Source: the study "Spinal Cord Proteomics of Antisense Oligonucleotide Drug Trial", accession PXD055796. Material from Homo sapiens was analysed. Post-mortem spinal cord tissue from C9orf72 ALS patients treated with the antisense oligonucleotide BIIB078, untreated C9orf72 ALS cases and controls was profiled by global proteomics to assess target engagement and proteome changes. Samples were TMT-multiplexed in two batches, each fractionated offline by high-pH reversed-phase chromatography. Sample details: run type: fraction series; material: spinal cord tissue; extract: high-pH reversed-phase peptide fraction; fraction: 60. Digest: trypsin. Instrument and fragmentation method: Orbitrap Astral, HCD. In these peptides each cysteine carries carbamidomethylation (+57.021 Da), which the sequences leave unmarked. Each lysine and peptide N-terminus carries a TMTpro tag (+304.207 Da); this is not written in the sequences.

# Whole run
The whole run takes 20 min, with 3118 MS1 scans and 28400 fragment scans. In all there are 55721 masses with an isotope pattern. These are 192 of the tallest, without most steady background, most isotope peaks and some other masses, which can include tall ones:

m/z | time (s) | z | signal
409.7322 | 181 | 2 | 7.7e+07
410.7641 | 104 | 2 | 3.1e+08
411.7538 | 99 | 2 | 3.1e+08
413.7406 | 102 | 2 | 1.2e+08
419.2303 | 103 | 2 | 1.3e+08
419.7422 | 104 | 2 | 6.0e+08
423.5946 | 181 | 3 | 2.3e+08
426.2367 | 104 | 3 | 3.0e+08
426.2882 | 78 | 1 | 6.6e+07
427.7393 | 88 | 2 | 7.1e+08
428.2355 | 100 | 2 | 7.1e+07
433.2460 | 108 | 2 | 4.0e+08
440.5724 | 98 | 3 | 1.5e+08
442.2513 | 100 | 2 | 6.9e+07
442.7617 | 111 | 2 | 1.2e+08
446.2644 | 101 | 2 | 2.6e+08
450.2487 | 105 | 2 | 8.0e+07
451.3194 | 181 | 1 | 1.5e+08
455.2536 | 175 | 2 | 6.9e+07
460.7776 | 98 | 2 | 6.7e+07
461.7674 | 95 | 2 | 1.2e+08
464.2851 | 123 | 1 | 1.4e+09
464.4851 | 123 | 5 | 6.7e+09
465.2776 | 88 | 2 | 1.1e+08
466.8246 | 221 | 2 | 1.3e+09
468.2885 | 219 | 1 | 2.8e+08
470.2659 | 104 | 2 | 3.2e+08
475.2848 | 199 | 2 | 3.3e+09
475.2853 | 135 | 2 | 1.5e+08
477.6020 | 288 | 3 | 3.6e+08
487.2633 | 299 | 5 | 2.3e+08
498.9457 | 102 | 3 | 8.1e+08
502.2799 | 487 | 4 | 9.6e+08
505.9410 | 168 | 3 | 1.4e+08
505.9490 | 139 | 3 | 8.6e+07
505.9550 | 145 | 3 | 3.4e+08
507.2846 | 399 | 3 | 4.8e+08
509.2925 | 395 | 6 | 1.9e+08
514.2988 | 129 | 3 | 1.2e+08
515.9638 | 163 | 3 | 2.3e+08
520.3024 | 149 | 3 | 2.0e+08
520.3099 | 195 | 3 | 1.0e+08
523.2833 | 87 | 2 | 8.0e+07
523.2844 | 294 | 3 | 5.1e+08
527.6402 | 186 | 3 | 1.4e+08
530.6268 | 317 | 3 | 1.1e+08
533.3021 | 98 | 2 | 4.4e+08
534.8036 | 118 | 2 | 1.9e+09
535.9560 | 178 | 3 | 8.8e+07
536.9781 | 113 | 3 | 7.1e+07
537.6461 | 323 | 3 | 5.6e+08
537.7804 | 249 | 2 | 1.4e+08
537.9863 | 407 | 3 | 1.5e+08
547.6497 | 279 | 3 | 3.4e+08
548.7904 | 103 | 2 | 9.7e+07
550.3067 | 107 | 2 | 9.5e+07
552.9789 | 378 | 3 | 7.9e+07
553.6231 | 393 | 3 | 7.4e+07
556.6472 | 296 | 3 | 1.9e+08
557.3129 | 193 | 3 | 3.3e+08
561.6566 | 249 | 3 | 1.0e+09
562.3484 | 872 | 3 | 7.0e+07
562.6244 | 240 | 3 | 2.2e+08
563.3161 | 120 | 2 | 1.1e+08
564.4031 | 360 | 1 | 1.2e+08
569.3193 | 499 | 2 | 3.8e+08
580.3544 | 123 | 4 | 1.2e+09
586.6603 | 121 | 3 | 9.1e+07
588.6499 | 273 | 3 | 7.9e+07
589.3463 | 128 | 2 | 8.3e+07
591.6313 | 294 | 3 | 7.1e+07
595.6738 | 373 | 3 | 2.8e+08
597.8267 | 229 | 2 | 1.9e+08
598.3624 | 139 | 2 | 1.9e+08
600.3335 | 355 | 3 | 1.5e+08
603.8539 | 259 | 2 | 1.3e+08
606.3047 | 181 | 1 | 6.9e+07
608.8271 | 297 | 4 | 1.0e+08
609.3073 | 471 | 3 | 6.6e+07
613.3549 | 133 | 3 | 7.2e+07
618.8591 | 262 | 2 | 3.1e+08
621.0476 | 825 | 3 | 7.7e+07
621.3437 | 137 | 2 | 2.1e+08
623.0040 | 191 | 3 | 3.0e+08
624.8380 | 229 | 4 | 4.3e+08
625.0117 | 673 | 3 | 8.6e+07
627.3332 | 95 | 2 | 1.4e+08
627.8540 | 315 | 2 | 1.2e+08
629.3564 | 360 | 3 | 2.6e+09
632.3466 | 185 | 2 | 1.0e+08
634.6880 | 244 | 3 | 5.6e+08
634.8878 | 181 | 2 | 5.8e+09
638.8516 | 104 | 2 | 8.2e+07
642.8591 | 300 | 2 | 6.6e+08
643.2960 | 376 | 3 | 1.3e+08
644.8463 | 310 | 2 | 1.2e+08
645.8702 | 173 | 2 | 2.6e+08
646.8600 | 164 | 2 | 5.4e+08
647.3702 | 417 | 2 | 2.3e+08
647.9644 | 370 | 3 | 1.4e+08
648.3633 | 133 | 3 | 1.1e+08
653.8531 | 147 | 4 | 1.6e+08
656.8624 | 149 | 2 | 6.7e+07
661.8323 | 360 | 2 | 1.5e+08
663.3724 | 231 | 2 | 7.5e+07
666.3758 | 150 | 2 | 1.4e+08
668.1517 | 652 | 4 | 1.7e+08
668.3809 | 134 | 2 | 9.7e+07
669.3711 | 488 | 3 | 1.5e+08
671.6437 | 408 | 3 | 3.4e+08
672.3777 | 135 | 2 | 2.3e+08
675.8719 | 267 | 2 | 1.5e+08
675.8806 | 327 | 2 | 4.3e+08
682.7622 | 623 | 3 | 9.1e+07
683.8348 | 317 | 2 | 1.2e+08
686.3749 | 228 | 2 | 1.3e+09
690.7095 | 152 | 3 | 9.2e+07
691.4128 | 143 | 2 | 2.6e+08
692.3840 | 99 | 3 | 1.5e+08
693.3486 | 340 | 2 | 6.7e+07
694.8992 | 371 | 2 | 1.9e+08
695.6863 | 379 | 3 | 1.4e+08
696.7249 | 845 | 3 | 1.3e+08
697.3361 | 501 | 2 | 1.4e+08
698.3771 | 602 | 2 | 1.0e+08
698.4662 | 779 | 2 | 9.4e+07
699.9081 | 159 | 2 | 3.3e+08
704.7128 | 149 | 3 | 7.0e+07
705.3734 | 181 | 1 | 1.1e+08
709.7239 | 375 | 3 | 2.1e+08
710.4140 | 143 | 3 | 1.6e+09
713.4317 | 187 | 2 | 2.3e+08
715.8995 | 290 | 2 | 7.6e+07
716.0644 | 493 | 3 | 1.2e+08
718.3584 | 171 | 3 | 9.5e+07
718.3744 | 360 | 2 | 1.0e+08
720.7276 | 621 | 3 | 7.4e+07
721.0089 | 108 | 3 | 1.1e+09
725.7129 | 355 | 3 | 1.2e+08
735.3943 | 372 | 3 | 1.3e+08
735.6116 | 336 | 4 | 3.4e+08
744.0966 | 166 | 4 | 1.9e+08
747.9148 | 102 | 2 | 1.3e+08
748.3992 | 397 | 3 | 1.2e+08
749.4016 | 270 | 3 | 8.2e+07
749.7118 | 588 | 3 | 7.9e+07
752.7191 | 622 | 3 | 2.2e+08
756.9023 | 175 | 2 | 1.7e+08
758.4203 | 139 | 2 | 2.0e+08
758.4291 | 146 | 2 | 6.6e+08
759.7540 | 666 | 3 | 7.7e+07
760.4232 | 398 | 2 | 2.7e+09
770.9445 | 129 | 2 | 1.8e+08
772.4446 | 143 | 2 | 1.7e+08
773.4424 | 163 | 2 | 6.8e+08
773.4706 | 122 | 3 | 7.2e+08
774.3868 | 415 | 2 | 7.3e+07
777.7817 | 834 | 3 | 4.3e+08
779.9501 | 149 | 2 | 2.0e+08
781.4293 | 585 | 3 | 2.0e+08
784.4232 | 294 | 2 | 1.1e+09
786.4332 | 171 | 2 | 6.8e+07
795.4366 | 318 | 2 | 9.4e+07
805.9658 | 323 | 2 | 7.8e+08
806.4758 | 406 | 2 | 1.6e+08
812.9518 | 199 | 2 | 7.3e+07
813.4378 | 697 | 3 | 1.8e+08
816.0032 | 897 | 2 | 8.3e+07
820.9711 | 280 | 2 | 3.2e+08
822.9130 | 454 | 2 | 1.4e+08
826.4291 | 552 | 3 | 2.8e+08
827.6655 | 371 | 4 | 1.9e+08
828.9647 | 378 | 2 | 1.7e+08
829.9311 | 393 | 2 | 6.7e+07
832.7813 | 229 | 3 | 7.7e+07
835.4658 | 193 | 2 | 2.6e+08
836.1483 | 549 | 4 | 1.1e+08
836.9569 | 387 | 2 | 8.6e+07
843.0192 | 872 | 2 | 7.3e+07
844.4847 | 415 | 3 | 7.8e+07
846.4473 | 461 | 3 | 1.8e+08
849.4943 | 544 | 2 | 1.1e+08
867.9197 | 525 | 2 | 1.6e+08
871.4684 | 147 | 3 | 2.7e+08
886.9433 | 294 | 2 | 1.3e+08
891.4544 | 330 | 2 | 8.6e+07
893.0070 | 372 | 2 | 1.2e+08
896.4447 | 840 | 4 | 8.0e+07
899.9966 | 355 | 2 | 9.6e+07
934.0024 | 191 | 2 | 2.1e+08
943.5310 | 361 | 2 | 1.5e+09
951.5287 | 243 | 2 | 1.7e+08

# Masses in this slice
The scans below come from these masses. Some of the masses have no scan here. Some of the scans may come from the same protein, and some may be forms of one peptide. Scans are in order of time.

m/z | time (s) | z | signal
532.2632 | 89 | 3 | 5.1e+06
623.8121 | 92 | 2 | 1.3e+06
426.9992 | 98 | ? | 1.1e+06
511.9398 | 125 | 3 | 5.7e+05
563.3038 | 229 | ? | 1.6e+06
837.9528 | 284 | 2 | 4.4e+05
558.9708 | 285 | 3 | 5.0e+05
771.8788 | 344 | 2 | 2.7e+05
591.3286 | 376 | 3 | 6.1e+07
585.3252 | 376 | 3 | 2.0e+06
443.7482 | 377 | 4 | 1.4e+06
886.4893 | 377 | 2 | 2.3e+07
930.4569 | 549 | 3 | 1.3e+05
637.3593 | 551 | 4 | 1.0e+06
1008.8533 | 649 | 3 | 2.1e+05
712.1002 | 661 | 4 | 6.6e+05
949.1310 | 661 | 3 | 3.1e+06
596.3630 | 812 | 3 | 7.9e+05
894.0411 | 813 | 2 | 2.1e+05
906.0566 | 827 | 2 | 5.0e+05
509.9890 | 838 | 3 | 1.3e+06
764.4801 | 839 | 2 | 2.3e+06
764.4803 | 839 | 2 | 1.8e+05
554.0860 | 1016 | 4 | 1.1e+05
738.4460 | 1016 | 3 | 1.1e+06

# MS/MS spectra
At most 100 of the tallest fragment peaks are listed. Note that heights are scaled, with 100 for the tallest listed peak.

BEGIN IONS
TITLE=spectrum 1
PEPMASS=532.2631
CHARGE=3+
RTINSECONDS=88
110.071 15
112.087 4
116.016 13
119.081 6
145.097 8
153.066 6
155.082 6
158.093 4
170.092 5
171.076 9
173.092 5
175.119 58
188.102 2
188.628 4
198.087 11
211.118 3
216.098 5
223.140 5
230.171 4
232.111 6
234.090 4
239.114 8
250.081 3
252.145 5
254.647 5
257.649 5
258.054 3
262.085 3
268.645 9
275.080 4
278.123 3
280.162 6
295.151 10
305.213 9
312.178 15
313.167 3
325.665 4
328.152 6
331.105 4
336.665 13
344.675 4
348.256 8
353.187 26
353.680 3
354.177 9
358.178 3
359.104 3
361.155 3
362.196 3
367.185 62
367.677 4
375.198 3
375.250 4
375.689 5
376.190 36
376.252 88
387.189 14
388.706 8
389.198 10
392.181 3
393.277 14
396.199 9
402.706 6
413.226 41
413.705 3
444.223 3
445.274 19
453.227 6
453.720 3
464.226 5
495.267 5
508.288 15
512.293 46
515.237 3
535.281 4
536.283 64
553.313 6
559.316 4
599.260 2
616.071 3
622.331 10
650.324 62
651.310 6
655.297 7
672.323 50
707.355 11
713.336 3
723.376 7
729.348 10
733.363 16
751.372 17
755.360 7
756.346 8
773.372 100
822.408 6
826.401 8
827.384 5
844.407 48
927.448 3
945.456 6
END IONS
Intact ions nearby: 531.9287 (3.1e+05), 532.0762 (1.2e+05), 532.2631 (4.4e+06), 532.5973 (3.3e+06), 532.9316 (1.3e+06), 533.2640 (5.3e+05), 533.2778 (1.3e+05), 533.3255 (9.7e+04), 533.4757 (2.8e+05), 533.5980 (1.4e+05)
Rank 1: ACNTATCVTHR
Confidence: near certain
Could also be: nothing close
Source protein: Calcitonin gene-related peptide 2 (CALCB, P10092)
Annotation:
175.119 y(1)
312.178 y(2)
413.226 y(3)
512.293 y(4)
672.323 y(5)
336.665 y(5)^2
773.372 y(6)
387.189 y(6)^2
844.407 y(7)
945.456 y(8)
376.252 b(1)
536.283 b(2)
650.324 b(3)
751.372 b(4)
822.408 b(5)
158.093 y(1)-NH3
295.151 y(2)-NH3
396.199 y(3)-NH3
495.267 y(4)-NH3
655.297 y(5)-NH3
328.152 y(5)-NH3^2
755.360 y(6)-H2O
756.346 y(6)-NH3
826.401 y(7)-H2O
827.384 y(7)-NH3
413.705 y(7)-H2O^2
927.448 y(8)-H2O
464.226 y(8)-H2O^2
733.363 b(4)-H2O
348.256 a(1)
508.288 a(2)
622.331 a(3)
723.376 a(4)
145.097 int TA-CO
155.082 int TA-H2O
173.092 int TA
188.102 int NT-CO
198.087 int NT-H2O
211.118 int TH-CO
216.098 int NT
234.090 int TC-CO
239.114 int TH
262.085 int TC
275.080 int CN
361.155 int TCV
110.071 imm. H
112.087 imm. R-NH3
305.213 tag ion

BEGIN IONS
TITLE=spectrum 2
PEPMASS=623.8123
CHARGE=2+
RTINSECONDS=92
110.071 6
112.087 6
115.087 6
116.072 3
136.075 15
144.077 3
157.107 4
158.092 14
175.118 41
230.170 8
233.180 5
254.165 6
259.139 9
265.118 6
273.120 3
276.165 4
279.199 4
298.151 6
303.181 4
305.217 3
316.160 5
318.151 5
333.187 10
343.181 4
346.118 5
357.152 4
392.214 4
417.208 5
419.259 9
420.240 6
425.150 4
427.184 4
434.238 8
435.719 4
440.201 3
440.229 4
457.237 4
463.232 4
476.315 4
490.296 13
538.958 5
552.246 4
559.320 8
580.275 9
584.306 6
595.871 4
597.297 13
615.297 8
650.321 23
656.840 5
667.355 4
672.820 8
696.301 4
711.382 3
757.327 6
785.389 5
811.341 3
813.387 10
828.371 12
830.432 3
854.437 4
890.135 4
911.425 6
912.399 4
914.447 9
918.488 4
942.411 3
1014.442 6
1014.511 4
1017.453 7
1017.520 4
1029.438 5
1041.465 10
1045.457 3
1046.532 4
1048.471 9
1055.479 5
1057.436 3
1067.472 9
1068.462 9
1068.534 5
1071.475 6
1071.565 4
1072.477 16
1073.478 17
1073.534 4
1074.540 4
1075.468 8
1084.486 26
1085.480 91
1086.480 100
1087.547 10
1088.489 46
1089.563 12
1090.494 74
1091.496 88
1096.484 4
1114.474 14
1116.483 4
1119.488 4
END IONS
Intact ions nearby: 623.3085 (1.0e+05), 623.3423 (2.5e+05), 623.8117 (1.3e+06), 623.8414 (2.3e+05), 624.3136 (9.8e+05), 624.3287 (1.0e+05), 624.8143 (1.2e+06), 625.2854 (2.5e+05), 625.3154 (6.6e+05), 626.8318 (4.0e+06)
Rank 1: NACYTGTR
Confidence: near certain
Could also be: nothing close
Source protein: Plexin-B2 (PLXNB2, O15031)
Annotation:
175.118 y(1)
276.165 y(2)
333.187 y(3)
434.238 y(4)
597.297 y(5)
757.327 y(6)
828.371 y(7)
419.259 b(1)
490.296 b(2)
650.321 b(3)
813.387 b(4)
914.447 b(5)
157.107 y(1)-H2O
158.092 y(1)-NH3
259.139 y(2)-NH3
316.160 y(3)-NH3
417.208 y(4)-NH3
580.275 y(5)-NH3
811.341 y(7)-NH3
1055.479 b(7)-NH3
785.389 a(4)
615.297 prec-NH3^2
425.150 int CYT
112.087 imm. R-NH3
136.075 imm. Y

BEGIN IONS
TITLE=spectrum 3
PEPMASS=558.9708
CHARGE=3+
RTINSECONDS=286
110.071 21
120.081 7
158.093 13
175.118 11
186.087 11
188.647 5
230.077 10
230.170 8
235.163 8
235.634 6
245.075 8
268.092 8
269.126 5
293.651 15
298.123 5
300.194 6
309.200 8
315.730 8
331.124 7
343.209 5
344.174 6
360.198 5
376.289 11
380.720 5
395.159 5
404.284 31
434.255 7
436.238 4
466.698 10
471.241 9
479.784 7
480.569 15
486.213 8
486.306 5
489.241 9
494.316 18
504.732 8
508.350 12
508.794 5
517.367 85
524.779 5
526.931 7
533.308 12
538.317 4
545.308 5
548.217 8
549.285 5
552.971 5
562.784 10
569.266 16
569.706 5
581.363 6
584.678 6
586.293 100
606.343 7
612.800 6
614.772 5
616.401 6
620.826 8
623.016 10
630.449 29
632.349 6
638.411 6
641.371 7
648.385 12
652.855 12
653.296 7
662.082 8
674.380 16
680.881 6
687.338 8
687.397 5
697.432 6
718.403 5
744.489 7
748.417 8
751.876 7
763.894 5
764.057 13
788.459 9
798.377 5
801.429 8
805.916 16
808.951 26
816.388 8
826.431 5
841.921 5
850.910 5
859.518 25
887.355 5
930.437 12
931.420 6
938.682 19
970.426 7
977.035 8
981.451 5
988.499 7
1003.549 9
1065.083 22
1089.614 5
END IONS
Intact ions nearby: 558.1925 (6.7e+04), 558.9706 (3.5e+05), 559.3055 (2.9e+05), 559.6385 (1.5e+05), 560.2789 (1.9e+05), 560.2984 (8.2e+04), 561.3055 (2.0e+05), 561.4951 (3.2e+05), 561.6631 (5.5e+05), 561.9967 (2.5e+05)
Rank 1: VLIGGDETPEGQR
Confidence: near certain
Could also be: nothing close
Source protein: UDP-glucose 6-dehydrogenase (UGDH, O60701)
Annotation:
175.118 y(1)
360.198 y(3)
489.241 y(4)
586.293 y(5)
293.651 y(5)^2
687.338 y(6)
344.174 y(6)^2
816.388 y(7)
931.420 y(8)
404.284 b(1)
517.367 b(2)
630.449 b(3)
744.489 b(5)
859.518 b(6)
1089.614 b(8)
158.093 y(1)-NH3
569.266 y(5)-NH3
798.377 y(7)-H2O
970.426 y(9)-H2O
486.213 y(9)-NH3^2
376.289 a(1)
552.971 prec-H2O^3
230.077 int GGD

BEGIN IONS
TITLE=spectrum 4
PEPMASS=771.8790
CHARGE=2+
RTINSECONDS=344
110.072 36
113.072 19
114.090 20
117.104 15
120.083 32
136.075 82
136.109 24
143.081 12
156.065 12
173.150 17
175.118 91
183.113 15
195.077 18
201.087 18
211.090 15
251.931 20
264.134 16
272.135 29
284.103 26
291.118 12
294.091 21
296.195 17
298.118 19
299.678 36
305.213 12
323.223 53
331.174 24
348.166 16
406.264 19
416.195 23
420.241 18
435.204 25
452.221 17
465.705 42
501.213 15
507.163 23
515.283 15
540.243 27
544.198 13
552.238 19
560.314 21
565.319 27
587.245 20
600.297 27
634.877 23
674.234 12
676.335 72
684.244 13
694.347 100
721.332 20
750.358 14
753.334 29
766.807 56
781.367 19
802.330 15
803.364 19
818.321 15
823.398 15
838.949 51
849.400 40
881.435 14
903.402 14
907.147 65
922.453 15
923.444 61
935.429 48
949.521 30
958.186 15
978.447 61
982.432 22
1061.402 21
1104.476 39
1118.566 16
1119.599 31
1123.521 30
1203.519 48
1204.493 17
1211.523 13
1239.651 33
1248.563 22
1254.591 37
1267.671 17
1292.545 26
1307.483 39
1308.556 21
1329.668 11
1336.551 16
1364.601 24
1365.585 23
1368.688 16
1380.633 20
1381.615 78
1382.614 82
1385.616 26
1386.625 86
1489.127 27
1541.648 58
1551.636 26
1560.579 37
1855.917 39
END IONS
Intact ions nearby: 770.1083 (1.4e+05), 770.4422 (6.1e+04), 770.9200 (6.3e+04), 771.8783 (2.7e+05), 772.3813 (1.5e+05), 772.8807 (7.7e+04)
Rank 1: DNWEELYNR
Confidence: near certain
Could also be: nothing close
Source protein: Puromycin-sensitive aminopeptidase (NPEPPS, P55786)
Annotation:
175.118 y(1)
452.221 y(3)
565.319 y(4)
694.347 y(5)
823.398 y(6)
1123.521 y(8)
420.241 b(1)
849.400 b(4)
978.447 b(5)
1254.591 b(7)
272.135 y(2)-NH3
435.204 y(3)-NH3
676.335 y(5)-H2O
136.075 imm. Y
305.213 tag ion

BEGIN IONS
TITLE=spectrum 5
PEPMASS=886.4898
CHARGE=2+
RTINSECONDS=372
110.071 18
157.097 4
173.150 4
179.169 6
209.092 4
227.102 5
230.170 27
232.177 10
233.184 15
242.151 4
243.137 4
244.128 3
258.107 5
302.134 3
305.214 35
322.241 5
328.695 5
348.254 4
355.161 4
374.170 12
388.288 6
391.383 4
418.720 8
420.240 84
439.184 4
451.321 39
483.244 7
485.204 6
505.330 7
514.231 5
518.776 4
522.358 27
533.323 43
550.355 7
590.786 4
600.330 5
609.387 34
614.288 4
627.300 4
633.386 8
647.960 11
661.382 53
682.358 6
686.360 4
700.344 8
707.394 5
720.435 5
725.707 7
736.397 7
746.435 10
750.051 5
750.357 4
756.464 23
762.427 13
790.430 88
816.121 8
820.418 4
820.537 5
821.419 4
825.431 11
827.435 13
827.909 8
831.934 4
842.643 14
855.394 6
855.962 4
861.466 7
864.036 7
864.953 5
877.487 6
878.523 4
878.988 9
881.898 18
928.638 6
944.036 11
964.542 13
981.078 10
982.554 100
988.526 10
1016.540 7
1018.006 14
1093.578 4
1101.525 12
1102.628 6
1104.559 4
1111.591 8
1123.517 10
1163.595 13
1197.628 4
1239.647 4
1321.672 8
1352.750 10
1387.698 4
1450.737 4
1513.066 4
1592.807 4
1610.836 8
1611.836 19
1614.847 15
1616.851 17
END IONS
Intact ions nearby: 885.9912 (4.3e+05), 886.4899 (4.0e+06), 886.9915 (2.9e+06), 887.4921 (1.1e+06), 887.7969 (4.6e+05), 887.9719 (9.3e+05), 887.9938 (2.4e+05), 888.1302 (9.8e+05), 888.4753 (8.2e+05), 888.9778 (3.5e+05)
Rank 1: DLQEPEFSAK
Confidence: near certain
Could also be: nothing close
Source protein: Histamine N-methyltransferase (HNMT, P50135)
Annotation:
451.321 y(1)
522.358 y(2)
609.387 y(3)
756.464 y(4)
982.554 y(6)
1111.591 y(7)
1239.647 y(8)
1352.750 y(9)
420.240 b(1)
533.323 b(2)
661.382 b(3)
790.430 b(4)
1016.540 b(6)
1163.595 b(7)
1321.672 b(9)
964.542 y(6)-H2O
1093.578 y(7)-H2O
505.330 a(2)
633.386 a(3)
988.526 a(6)
877.487 prec-H2O^2
209.092 int EP-H2O
227.102 int EP
242.151 int LQ
258.107 int QE
355.161 int QEP
374.170 int PEF
305.214 tag ion

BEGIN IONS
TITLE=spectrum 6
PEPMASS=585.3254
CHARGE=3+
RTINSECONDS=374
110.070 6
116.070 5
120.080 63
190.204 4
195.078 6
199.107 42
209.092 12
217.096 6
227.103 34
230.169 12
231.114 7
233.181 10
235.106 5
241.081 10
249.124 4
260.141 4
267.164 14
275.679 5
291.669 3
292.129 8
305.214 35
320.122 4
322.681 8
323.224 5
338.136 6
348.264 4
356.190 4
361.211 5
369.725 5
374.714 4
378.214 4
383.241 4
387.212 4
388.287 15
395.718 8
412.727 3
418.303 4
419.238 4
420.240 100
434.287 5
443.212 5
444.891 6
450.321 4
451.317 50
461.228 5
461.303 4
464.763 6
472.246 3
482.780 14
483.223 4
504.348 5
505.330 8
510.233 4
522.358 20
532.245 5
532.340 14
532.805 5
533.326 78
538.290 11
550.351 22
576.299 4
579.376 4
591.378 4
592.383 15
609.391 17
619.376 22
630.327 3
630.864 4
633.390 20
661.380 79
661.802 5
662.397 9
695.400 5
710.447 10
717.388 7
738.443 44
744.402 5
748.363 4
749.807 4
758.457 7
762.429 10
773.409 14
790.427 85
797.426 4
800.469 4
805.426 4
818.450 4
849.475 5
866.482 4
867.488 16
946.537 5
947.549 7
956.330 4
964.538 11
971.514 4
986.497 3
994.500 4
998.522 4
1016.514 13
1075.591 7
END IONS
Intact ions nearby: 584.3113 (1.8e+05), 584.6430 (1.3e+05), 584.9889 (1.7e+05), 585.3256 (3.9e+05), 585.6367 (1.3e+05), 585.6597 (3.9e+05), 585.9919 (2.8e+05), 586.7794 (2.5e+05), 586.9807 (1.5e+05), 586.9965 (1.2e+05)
Rank 1: DLQEPEFS[-18.0106]AK
Confidence: toss-up
Could also be: nothing close
Source protein: Histamine N-methyltransferase (HNMT, P50135), if the peptide is right
Annotation:
451.317 y(1)
522.358 y(2)
591.378 y(3)
738.443 y(4)
369.725 y(4)^2
867.488 y(5)
964.538 y(6)
482.780 y(6)^2
420.240 b(1)
533.326 b(2)
661.380 b(3)
790.427 b(4)
1016.514 b(6)
434.287 y(1)-NH3
504.348 y(2)-H2O
361.211 y(4)-NH3^2
849.475 y(5)-H2O
946.537 y(6)-H2O
1075.591 y(7)-H2O
538.290 y(7)-H2O^2
773.409 b(4)-NH3
998.522 b(6)-H2O
505.330 a(2)
633.390 a(3)
762.429 a(4)
199.107 int EP-CO
209.092 int EP-H2O
217.096 int FS[-18.0106]
227.103 int EP
120.080 imm. F
305.214 tag ion

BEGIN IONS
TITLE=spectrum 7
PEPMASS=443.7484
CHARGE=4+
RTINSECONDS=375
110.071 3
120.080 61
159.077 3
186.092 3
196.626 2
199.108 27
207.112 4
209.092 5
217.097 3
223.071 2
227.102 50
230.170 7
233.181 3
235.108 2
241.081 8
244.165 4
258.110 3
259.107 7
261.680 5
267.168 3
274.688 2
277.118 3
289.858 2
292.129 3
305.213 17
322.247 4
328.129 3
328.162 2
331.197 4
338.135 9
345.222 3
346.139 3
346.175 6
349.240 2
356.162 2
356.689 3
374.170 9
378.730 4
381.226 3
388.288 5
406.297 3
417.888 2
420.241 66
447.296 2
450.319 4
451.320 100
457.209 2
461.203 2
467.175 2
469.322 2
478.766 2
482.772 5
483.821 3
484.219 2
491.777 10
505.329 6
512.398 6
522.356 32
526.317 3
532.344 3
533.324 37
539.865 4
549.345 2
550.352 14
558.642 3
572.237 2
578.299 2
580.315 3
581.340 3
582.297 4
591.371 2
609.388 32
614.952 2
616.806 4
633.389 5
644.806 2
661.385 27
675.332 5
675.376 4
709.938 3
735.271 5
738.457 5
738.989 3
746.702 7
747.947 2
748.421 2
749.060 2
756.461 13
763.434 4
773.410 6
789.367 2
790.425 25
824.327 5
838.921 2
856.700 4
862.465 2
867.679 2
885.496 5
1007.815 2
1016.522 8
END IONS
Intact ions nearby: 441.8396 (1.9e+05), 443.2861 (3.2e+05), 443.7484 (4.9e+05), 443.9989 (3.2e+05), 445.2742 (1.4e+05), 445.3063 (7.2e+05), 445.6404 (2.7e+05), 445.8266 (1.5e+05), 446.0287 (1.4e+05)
The same neutral mass as scan 5, at another charge and at about the same time. The peaks in common include that scan's b(2), b(3), b(4), b(6), y(1), y(2), y(3) and y(4).
Rank 1: DLQEPEFSAK
Confidence: near certain
Could also be: nothing close
Source protein: Histamine N-methyltransferase (HNMT, P50135)
Annotation:
451.320 y(1)
522.356 y(2)
261.680 y(2)^2
609.388 y(3)
756.461 y(4)
378.730 y(4)^2
885.496 y(5)
491.777 y(6)^2
420.241 b(1)
533.324 b(2)
661.385 b(3)
790.425 b(4)
1016.522 b(6)
591.371 y(3)-H2O
482.772 y(6)-H2O^2
505.329 a(2)
633.389 a(3)
159.077 int SA
199.108 int EP-CO
207.112 int FS-CO
209.092 int EP-H2O
217.097 int FS-H2O
227.102 int EP
235.108 int FS
258.110 int QE
259.107 int EF-H2O
277.118 int EF
356.162 int PEF-H2O
374.170 int PEF
461.203 int PEFS
120.080 imm. F
305.213 tag ion

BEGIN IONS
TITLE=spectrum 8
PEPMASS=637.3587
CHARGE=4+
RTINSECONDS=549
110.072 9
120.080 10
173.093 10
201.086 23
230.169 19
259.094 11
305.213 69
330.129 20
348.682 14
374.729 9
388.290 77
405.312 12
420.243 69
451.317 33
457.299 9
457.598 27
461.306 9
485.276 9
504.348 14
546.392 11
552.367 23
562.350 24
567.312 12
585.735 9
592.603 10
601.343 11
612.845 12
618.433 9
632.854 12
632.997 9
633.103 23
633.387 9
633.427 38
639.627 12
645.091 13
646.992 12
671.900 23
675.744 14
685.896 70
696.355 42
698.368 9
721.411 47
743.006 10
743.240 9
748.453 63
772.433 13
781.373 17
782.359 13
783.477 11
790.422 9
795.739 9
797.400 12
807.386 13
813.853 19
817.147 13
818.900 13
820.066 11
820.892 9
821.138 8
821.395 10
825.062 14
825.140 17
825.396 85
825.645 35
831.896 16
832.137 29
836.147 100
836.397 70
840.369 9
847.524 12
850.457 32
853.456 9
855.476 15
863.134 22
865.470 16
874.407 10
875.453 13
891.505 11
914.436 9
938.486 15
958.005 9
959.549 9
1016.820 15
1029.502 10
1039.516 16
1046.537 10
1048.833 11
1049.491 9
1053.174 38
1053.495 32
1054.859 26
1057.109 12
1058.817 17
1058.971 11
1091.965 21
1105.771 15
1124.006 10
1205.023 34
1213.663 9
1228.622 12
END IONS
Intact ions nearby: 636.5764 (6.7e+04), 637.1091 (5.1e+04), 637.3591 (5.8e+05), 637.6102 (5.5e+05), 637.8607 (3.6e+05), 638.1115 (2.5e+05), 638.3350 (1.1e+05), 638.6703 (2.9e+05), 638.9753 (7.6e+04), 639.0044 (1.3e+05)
Rank 1: unidentified

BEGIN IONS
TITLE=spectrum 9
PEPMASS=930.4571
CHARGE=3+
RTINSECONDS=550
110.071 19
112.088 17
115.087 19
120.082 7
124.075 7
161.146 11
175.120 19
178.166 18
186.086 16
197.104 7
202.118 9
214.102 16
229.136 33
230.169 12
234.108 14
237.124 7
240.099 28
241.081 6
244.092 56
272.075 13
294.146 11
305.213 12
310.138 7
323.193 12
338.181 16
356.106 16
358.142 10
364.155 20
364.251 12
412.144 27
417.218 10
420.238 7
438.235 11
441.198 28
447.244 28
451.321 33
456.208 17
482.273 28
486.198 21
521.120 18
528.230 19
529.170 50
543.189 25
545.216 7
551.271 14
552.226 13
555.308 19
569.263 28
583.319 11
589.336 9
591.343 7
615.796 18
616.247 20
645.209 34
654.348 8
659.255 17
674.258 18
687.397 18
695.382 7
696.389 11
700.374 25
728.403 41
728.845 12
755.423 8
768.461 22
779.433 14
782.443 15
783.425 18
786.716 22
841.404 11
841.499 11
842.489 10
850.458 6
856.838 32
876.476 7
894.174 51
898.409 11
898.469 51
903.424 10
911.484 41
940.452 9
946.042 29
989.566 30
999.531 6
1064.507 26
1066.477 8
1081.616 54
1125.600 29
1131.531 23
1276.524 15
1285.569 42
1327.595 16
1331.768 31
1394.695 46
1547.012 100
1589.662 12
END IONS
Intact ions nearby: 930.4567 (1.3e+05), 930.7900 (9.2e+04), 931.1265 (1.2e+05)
Rank 1: DYLSQCQQEQESFIDYK
Confidence: very likely
Could also be: nothing close
Source protein: Cell cycle progression protein 1 (CCPG1, Q9ULG6)
Annotation:
451.321 y(1)
842.489 y(4)
989.566 y(5)
420.238 b(1)
696.389 b(3)
783.425 b(4)
911.484 b(5)
555.308 a(2)
755.423 a(4)
120.082 imm. F
305.213 tag ion

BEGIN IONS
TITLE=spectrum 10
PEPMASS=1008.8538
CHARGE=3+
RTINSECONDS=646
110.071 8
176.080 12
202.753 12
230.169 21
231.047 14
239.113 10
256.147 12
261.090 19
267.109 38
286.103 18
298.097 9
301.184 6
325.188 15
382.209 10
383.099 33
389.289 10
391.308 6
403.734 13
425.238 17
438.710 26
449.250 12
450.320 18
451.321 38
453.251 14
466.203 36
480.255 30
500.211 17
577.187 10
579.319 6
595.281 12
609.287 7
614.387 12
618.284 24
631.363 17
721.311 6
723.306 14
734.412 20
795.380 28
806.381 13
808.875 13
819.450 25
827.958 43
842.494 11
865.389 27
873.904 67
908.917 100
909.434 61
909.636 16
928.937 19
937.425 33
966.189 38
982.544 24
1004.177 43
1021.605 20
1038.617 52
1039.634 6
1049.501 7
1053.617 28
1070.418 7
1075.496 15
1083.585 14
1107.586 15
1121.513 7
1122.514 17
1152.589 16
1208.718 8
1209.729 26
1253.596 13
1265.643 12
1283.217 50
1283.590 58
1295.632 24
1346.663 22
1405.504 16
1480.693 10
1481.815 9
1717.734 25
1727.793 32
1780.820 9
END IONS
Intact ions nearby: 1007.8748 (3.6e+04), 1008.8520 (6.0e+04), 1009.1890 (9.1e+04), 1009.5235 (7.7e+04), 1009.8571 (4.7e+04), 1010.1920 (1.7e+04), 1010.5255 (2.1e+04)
Rank 1: IEMEDQTNDVHEAGIPVLDYK
Confidence: likely
Could also be: nothing close
Source protein: Plexin-B2 (PLXNB2, O15031), if the peptide is right
Annotation:
451.321 y(1)
614.387 y(2)
842.494 y(4)
1038.617 y(6)
1208.718 y(8)
808.875 b(11)^2
908.917 b(13)^2
937.425 b(14)^2
1021.605 y(6)-NH3
1295.632 y(20)-NH3^2
1727.793 b(12)-H2O
425.238 int PVLD
466.203 int NDVH
110.071 imm. H

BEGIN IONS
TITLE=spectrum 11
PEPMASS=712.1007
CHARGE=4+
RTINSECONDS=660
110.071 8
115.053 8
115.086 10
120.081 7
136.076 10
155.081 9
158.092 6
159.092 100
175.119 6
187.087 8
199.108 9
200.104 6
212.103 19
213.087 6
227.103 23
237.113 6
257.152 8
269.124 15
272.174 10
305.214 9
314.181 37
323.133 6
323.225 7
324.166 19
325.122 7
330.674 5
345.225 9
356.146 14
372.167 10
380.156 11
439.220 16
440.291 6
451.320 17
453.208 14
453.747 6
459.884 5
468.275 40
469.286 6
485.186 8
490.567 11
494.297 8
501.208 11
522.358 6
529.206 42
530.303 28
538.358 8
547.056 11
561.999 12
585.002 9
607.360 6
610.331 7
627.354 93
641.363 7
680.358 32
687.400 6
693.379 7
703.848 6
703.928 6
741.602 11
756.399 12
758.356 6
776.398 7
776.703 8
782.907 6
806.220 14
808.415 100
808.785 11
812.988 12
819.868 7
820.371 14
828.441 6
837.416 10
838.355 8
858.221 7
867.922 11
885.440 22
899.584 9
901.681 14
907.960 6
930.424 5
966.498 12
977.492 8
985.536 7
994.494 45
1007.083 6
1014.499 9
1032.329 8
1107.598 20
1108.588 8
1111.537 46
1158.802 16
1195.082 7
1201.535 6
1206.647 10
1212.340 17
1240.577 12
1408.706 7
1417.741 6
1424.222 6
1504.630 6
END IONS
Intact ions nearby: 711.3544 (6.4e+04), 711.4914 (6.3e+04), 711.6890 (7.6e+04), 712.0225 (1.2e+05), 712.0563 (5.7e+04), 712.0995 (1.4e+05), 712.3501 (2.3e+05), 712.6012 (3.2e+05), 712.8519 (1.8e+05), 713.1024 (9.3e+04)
Rank 1: YPDQWIVPGGGMEPEEEPGGAAVR
Confidence: near certain
Could also be: nothing close
Source protein: Diphosphoinositol polyphosphate phosphohydrolase 2 (NUDT4, Q9NZJ9) (or a close relative)
Annotation:
175.119 y(1)
345.225 y(3)
530.303 y(6)
627.354 y(7)
314.181 y(7)^2
756.399 y(8)
885.440 y(9)
1111.537 y(11)
1240.577 y(12)
820.371 y(17)^2
468.275 b(1)
680.358 b(3)
808.415 b(4)
994.494 b(5)
1206.647 b(7)
1417.741 b(10)
158.092 y(1)-NH3
610.331 y(7)-NH3
966.498 a(5)
155.081 int PG
199.108 int EP-CO
200.104 int GAA
212.103 int PGG
213.087 int PD
227.103 int EP
269.124 int PGGG
356.146 int EPE
485.186 int EPEE
529.206 int PGGGME
136.076 imm. Y
159.092 imm. W
305.214 tag ion

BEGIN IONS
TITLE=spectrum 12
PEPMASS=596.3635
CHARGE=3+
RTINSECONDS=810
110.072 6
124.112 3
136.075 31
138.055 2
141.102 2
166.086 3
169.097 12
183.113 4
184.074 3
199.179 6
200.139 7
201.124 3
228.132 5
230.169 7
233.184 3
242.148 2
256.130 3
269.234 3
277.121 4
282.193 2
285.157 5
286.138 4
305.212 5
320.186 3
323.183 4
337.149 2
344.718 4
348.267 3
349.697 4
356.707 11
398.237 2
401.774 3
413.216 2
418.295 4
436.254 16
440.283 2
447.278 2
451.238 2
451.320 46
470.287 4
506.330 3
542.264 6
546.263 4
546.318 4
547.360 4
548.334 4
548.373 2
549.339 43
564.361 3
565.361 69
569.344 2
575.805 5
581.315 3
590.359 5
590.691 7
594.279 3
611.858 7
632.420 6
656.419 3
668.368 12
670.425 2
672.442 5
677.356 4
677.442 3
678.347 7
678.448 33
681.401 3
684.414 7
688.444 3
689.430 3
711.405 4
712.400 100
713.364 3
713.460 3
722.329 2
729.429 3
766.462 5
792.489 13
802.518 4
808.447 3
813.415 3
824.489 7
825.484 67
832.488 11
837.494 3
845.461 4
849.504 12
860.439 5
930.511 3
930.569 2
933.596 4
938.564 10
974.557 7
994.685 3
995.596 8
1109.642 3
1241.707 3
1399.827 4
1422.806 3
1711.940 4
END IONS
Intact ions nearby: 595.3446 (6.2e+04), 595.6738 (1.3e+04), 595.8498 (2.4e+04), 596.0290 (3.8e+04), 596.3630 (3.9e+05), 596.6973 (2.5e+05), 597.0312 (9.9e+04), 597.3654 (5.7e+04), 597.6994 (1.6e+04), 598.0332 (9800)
Rank 1: MLYLLGNINK
Confidence: near certain
Could also be: nothing close
Source protein: HBS1-like protein (HBS1L, Q9Y450)
Annotation:
451.320 y(1)
565.361 y(2)
678.448 y(3)
792.489 y(4)
849.504 y(5)
436.254 b(1)
549.339 b(2)
712.400 b(3)
825.484 b(4)
938.564 b(5)
995.596 b(6)
1109.642 b(7)
548.334 y(2)-NH3
832.488 y(5)-NH3
684.414 a(3)
590.359 prec-H2O^3
590.691 prec-NH3^3
200.139 int NI-CO
228.132 int NI
285.157 int LGN
398.237 int LLGN
136.075 imm. Y
305.212 tag ion

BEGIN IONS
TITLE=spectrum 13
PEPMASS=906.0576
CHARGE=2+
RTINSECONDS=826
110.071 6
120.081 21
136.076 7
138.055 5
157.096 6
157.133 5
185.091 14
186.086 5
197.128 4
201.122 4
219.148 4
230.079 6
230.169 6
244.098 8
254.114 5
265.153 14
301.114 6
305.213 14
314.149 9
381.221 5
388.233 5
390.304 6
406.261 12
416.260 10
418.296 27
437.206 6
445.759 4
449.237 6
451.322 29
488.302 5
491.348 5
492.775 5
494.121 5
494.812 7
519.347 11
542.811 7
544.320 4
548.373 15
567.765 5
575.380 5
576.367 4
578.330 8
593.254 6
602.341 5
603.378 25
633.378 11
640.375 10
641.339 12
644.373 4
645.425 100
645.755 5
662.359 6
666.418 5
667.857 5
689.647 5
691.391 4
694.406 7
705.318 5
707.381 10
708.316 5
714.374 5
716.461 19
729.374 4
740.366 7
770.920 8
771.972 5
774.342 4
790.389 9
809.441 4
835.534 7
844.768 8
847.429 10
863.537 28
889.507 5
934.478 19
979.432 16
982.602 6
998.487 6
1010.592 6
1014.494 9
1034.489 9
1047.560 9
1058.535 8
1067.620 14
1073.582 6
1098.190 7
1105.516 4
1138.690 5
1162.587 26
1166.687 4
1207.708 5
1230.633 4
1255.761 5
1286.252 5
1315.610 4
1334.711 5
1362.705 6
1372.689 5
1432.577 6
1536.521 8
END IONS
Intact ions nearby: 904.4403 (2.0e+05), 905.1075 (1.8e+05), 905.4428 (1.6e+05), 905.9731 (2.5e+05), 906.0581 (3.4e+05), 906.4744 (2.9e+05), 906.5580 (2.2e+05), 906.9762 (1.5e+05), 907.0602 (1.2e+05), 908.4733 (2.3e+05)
Rank 1: IGQLFFGVPPK
Confidence: near certain
Could also be: nothing close
Source protein: Golgi to ER traffic protein 4 homolog (GET4, Q7L5D6)
Annotation:
451.322 y(1)
548.373 y(2)
645.425 y(3)
418.296 b(1)
603.378 b(3)
716.461 b(4)
863.537 b(5)
1010.592 b(6)
1067.620 b(7)
1166.687 b(8)
390.304 a(1)
575.380 a(3)
835.534 a(5)
982.602 a(6)
1138.690 a(8)
120.081 imm. F
305.213 tag ion

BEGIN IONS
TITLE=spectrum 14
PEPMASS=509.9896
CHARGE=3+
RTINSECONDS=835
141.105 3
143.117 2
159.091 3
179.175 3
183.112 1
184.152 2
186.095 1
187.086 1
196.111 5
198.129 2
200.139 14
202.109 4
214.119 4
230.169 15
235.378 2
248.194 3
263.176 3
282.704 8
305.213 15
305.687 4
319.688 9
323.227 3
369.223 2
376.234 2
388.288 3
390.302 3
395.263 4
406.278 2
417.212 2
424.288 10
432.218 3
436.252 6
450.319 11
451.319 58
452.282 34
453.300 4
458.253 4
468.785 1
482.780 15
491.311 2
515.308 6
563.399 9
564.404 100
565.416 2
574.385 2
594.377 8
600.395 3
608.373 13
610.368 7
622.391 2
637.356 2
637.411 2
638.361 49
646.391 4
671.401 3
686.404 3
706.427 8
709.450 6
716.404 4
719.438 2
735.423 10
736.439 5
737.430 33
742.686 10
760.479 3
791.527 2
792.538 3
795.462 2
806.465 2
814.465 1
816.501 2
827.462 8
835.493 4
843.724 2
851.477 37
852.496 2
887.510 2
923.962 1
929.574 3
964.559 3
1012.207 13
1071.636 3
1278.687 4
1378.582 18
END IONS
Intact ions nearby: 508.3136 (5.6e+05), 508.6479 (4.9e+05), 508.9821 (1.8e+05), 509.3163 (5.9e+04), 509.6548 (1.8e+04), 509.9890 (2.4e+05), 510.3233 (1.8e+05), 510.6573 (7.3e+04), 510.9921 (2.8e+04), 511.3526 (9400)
Rank 1: FWVNILK
Confidence: near certain
Could also be: nothing close
Source protein: Plexin-B2 (PLXNB2, O15031) (or a close relative)
Annotation:
451.319 y(1)
564.404 y(2)
282.704 y(2)^2
791.527 y(4)
452.282 b(1)
638.361 b(2)
737.430 b(3)
851.477 b(4)
964.559 b(5)
424.288 a(1)
610.368 a(2)
214.119 int VN
159.091 imm. W
305.213 tag ion

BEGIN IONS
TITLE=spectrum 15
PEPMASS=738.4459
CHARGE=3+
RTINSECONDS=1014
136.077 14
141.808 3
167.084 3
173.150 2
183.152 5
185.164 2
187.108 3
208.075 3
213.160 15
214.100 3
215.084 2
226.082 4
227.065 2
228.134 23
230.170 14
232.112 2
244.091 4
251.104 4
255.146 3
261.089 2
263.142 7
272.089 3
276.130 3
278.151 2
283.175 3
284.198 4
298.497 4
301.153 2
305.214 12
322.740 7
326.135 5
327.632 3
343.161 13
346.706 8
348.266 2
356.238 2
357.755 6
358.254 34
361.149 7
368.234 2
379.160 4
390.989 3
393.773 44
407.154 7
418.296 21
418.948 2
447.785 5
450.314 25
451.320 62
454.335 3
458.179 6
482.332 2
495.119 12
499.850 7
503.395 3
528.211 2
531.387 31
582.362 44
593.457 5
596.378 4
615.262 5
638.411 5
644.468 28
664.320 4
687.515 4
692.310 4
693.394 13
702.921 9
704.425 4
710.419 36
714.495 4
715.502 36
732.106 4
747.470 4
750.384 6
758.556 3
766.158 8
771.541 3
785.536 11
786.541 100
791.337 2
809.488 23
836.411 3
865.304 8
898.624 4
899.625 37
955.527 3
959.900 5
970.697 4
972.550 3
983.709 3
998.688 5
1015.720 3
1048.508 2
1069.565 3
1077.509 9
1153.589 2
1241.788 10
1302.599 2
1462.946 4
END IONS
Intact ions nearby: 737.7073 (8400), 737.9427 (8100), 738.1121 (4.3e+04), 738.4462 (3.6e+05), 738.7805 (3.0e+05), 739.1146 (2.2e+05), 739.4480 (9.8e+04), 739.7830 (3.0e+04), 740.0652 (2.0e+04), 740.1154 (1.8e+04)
Rank 1: LLLAALVQDYVQMK
Confidence: near certain
Could also be: nothing close
Source protein: Calcitonin gene-related peptide 2 (CALCB, P10092) (or a close relative)
Annotation:
451.320 y(1)
582.362 y(2)
710.419 y(3)
809.488 y(4)
972.550 y(5)
418.296 b(1)
531.387 b(2)
644.468 b(3)
715.502 b(4)
786.541 b(5)
899.625 b(6)
998.688 b(7)
1241.788 b(9)
283.175 y(2)-NH3^2
693.394 y(3)-NH3
955.527 y(5)-NH3
1069.565 y(6)-H2O
503.395 a(2)
970.697 a(7)
185.164 int LV-CO
213.160 int LV
228.134 int VQ
244.091 int QD
284.198 int ALV
343.161 int VQD
407.154 int QDY
136.077 imm. Y
305.214 tag ion

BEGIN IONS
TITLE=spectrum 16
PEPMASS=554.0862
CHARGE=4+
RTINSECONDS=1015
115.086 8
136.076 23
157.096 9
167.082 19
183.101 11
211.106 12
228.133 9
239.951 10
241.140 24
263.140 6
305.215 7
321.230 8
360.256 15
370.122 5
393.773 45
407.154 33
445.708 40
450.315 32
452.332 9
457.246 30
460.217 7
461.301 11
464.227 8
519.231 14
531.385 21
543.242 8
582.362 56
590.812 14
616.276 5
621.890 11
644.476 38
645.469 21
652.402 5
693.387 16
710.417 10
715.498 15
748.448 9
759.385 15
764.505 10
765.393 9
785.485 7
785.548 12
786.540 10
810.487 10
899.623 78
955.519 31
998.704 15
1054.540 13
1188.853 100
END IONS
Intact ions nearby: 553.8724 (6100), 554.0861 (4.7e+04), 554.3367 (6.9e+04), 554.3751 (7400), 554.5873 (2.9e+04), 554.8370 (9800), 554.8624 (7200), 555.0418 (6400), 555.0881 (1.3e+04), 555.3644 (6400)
The same neutral mass as scan 15, in a different charge state and at about the same time. Shared peaks include that scan's b(2), b(3), b(4), b(5), b(6), b(7), y(2) and y(3).
Rank 1: LLLAALVQDYVQMK
Confidence: near certain
Could also be: nothing close
Source protein: Calcitonin gene-related peptide 2 (CALCB, P10092) (or a close relative)
Annotation:
582.362 y(2)
710.417 y(3)
531.385 b(2)
644.476 b(3)
715.498 b(4)
786.540 b(5)
899.623 b(6)
998.704 b(7)
693.387 y(3)-NH3
955.519 y(5)-NH3
407.154 int QDY
136.076 imm. Y
305.215 tag ion

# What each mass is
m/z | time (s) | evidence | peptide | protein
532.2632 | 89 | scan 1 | ACNTATCVTHR | CALCB
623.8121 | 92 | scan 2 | NACYTGTR | PLXNB2
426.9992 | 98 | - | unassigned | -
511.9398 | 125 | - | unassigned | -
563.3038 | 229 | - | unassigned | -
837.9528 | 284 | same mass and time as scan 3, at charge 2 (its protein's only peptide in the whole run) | VLIGGDETPEGQR | UGDH (rests on one peptide)
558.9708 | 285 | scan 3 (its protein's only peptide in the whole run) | VLIGGDETPEGQR | UGDH (rests on one peptide)
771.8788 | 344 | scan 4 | DNWEELYNR | NPEPPS
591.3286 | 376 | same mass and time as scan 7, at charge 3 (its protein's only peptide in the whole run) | DLQEPEFSAK | HNMT (rests on one peptide)
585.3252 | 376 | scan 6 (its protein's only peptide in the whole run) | DLQEPEFS[-18.0106]AK (only a guess) | HNMT, if the peptide is right (rests on one peptide)
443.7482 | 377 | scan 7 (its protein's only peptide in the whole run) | DLQEPEFSAK | HNMT (rests on one peptide)
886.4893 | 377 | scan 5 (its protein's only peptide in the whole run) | DLQEPEFSAK | HNMT (rests on one peptide)
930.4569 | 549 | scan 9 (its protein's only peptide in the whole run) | DYLSQCQQEQESFIDYK | CCPG1 (rests on one peptide)
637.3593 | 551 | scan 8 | unassigned | -
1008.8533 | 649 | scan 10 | IEMEDQTNDVHEAGIPVLDYK (uncertain) | PLXNB2, if the peptide is right
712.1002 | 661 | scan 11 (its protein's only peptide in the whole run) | YPDQWIVPGGGMEPEEEPGGAAVR | NUDT4 (or a close relative) (rests on one peptide)
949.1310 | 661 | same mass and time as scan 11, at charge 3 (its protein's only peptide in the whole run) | YPDQWIVPGGGMEPEEEPGGAAVR | NUDT4 (or a close relative) (rests on one peptide)
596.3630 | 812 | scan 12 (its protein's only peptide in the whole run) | MLYLLGNINK | HBS1L (rests on one peptide)
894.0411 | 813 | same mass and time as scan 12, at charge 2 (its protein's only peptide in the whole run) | MLYLLGNINK | HBS1L (rests on one peptide)
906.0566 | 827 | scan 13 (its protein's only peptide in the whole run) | IGQLFFGVPPK | GET4 (rests on one peptide)
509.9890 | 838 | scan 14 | FWVNILK | PLXNB2 (or a close relative)
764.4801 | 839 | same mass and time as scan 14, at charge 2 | FWVNILK | PLXNB2 (or a close relative)
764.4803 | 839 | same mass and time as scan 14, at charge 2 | FWVNILK | PLXNB2 (or a close relative)
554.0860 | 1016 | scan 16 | LLLAALVQDYVQMK | CALCB (or a close relative)
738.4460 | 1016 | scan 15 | LLLAALVQDYVQMK | CALCB (or a close relative)

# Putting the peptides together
- Scans 1, 15 and 16: 2 peptides of Calcitonin gene-related peptide 2 (CALCB, P10092). These scans cover residues 48-61 and 82-92 of its 127 residues. 1 of the peptides could also come from a close relative.
- Scans 2 and 14: 2 peptides of Plexin-B2 (PLXNB2, O15031). These scans cover residues 328-335 and 1688-1694 of its 1838 residues. 1 of the peptides could also come from a close relative. Scan 10 may belong here too.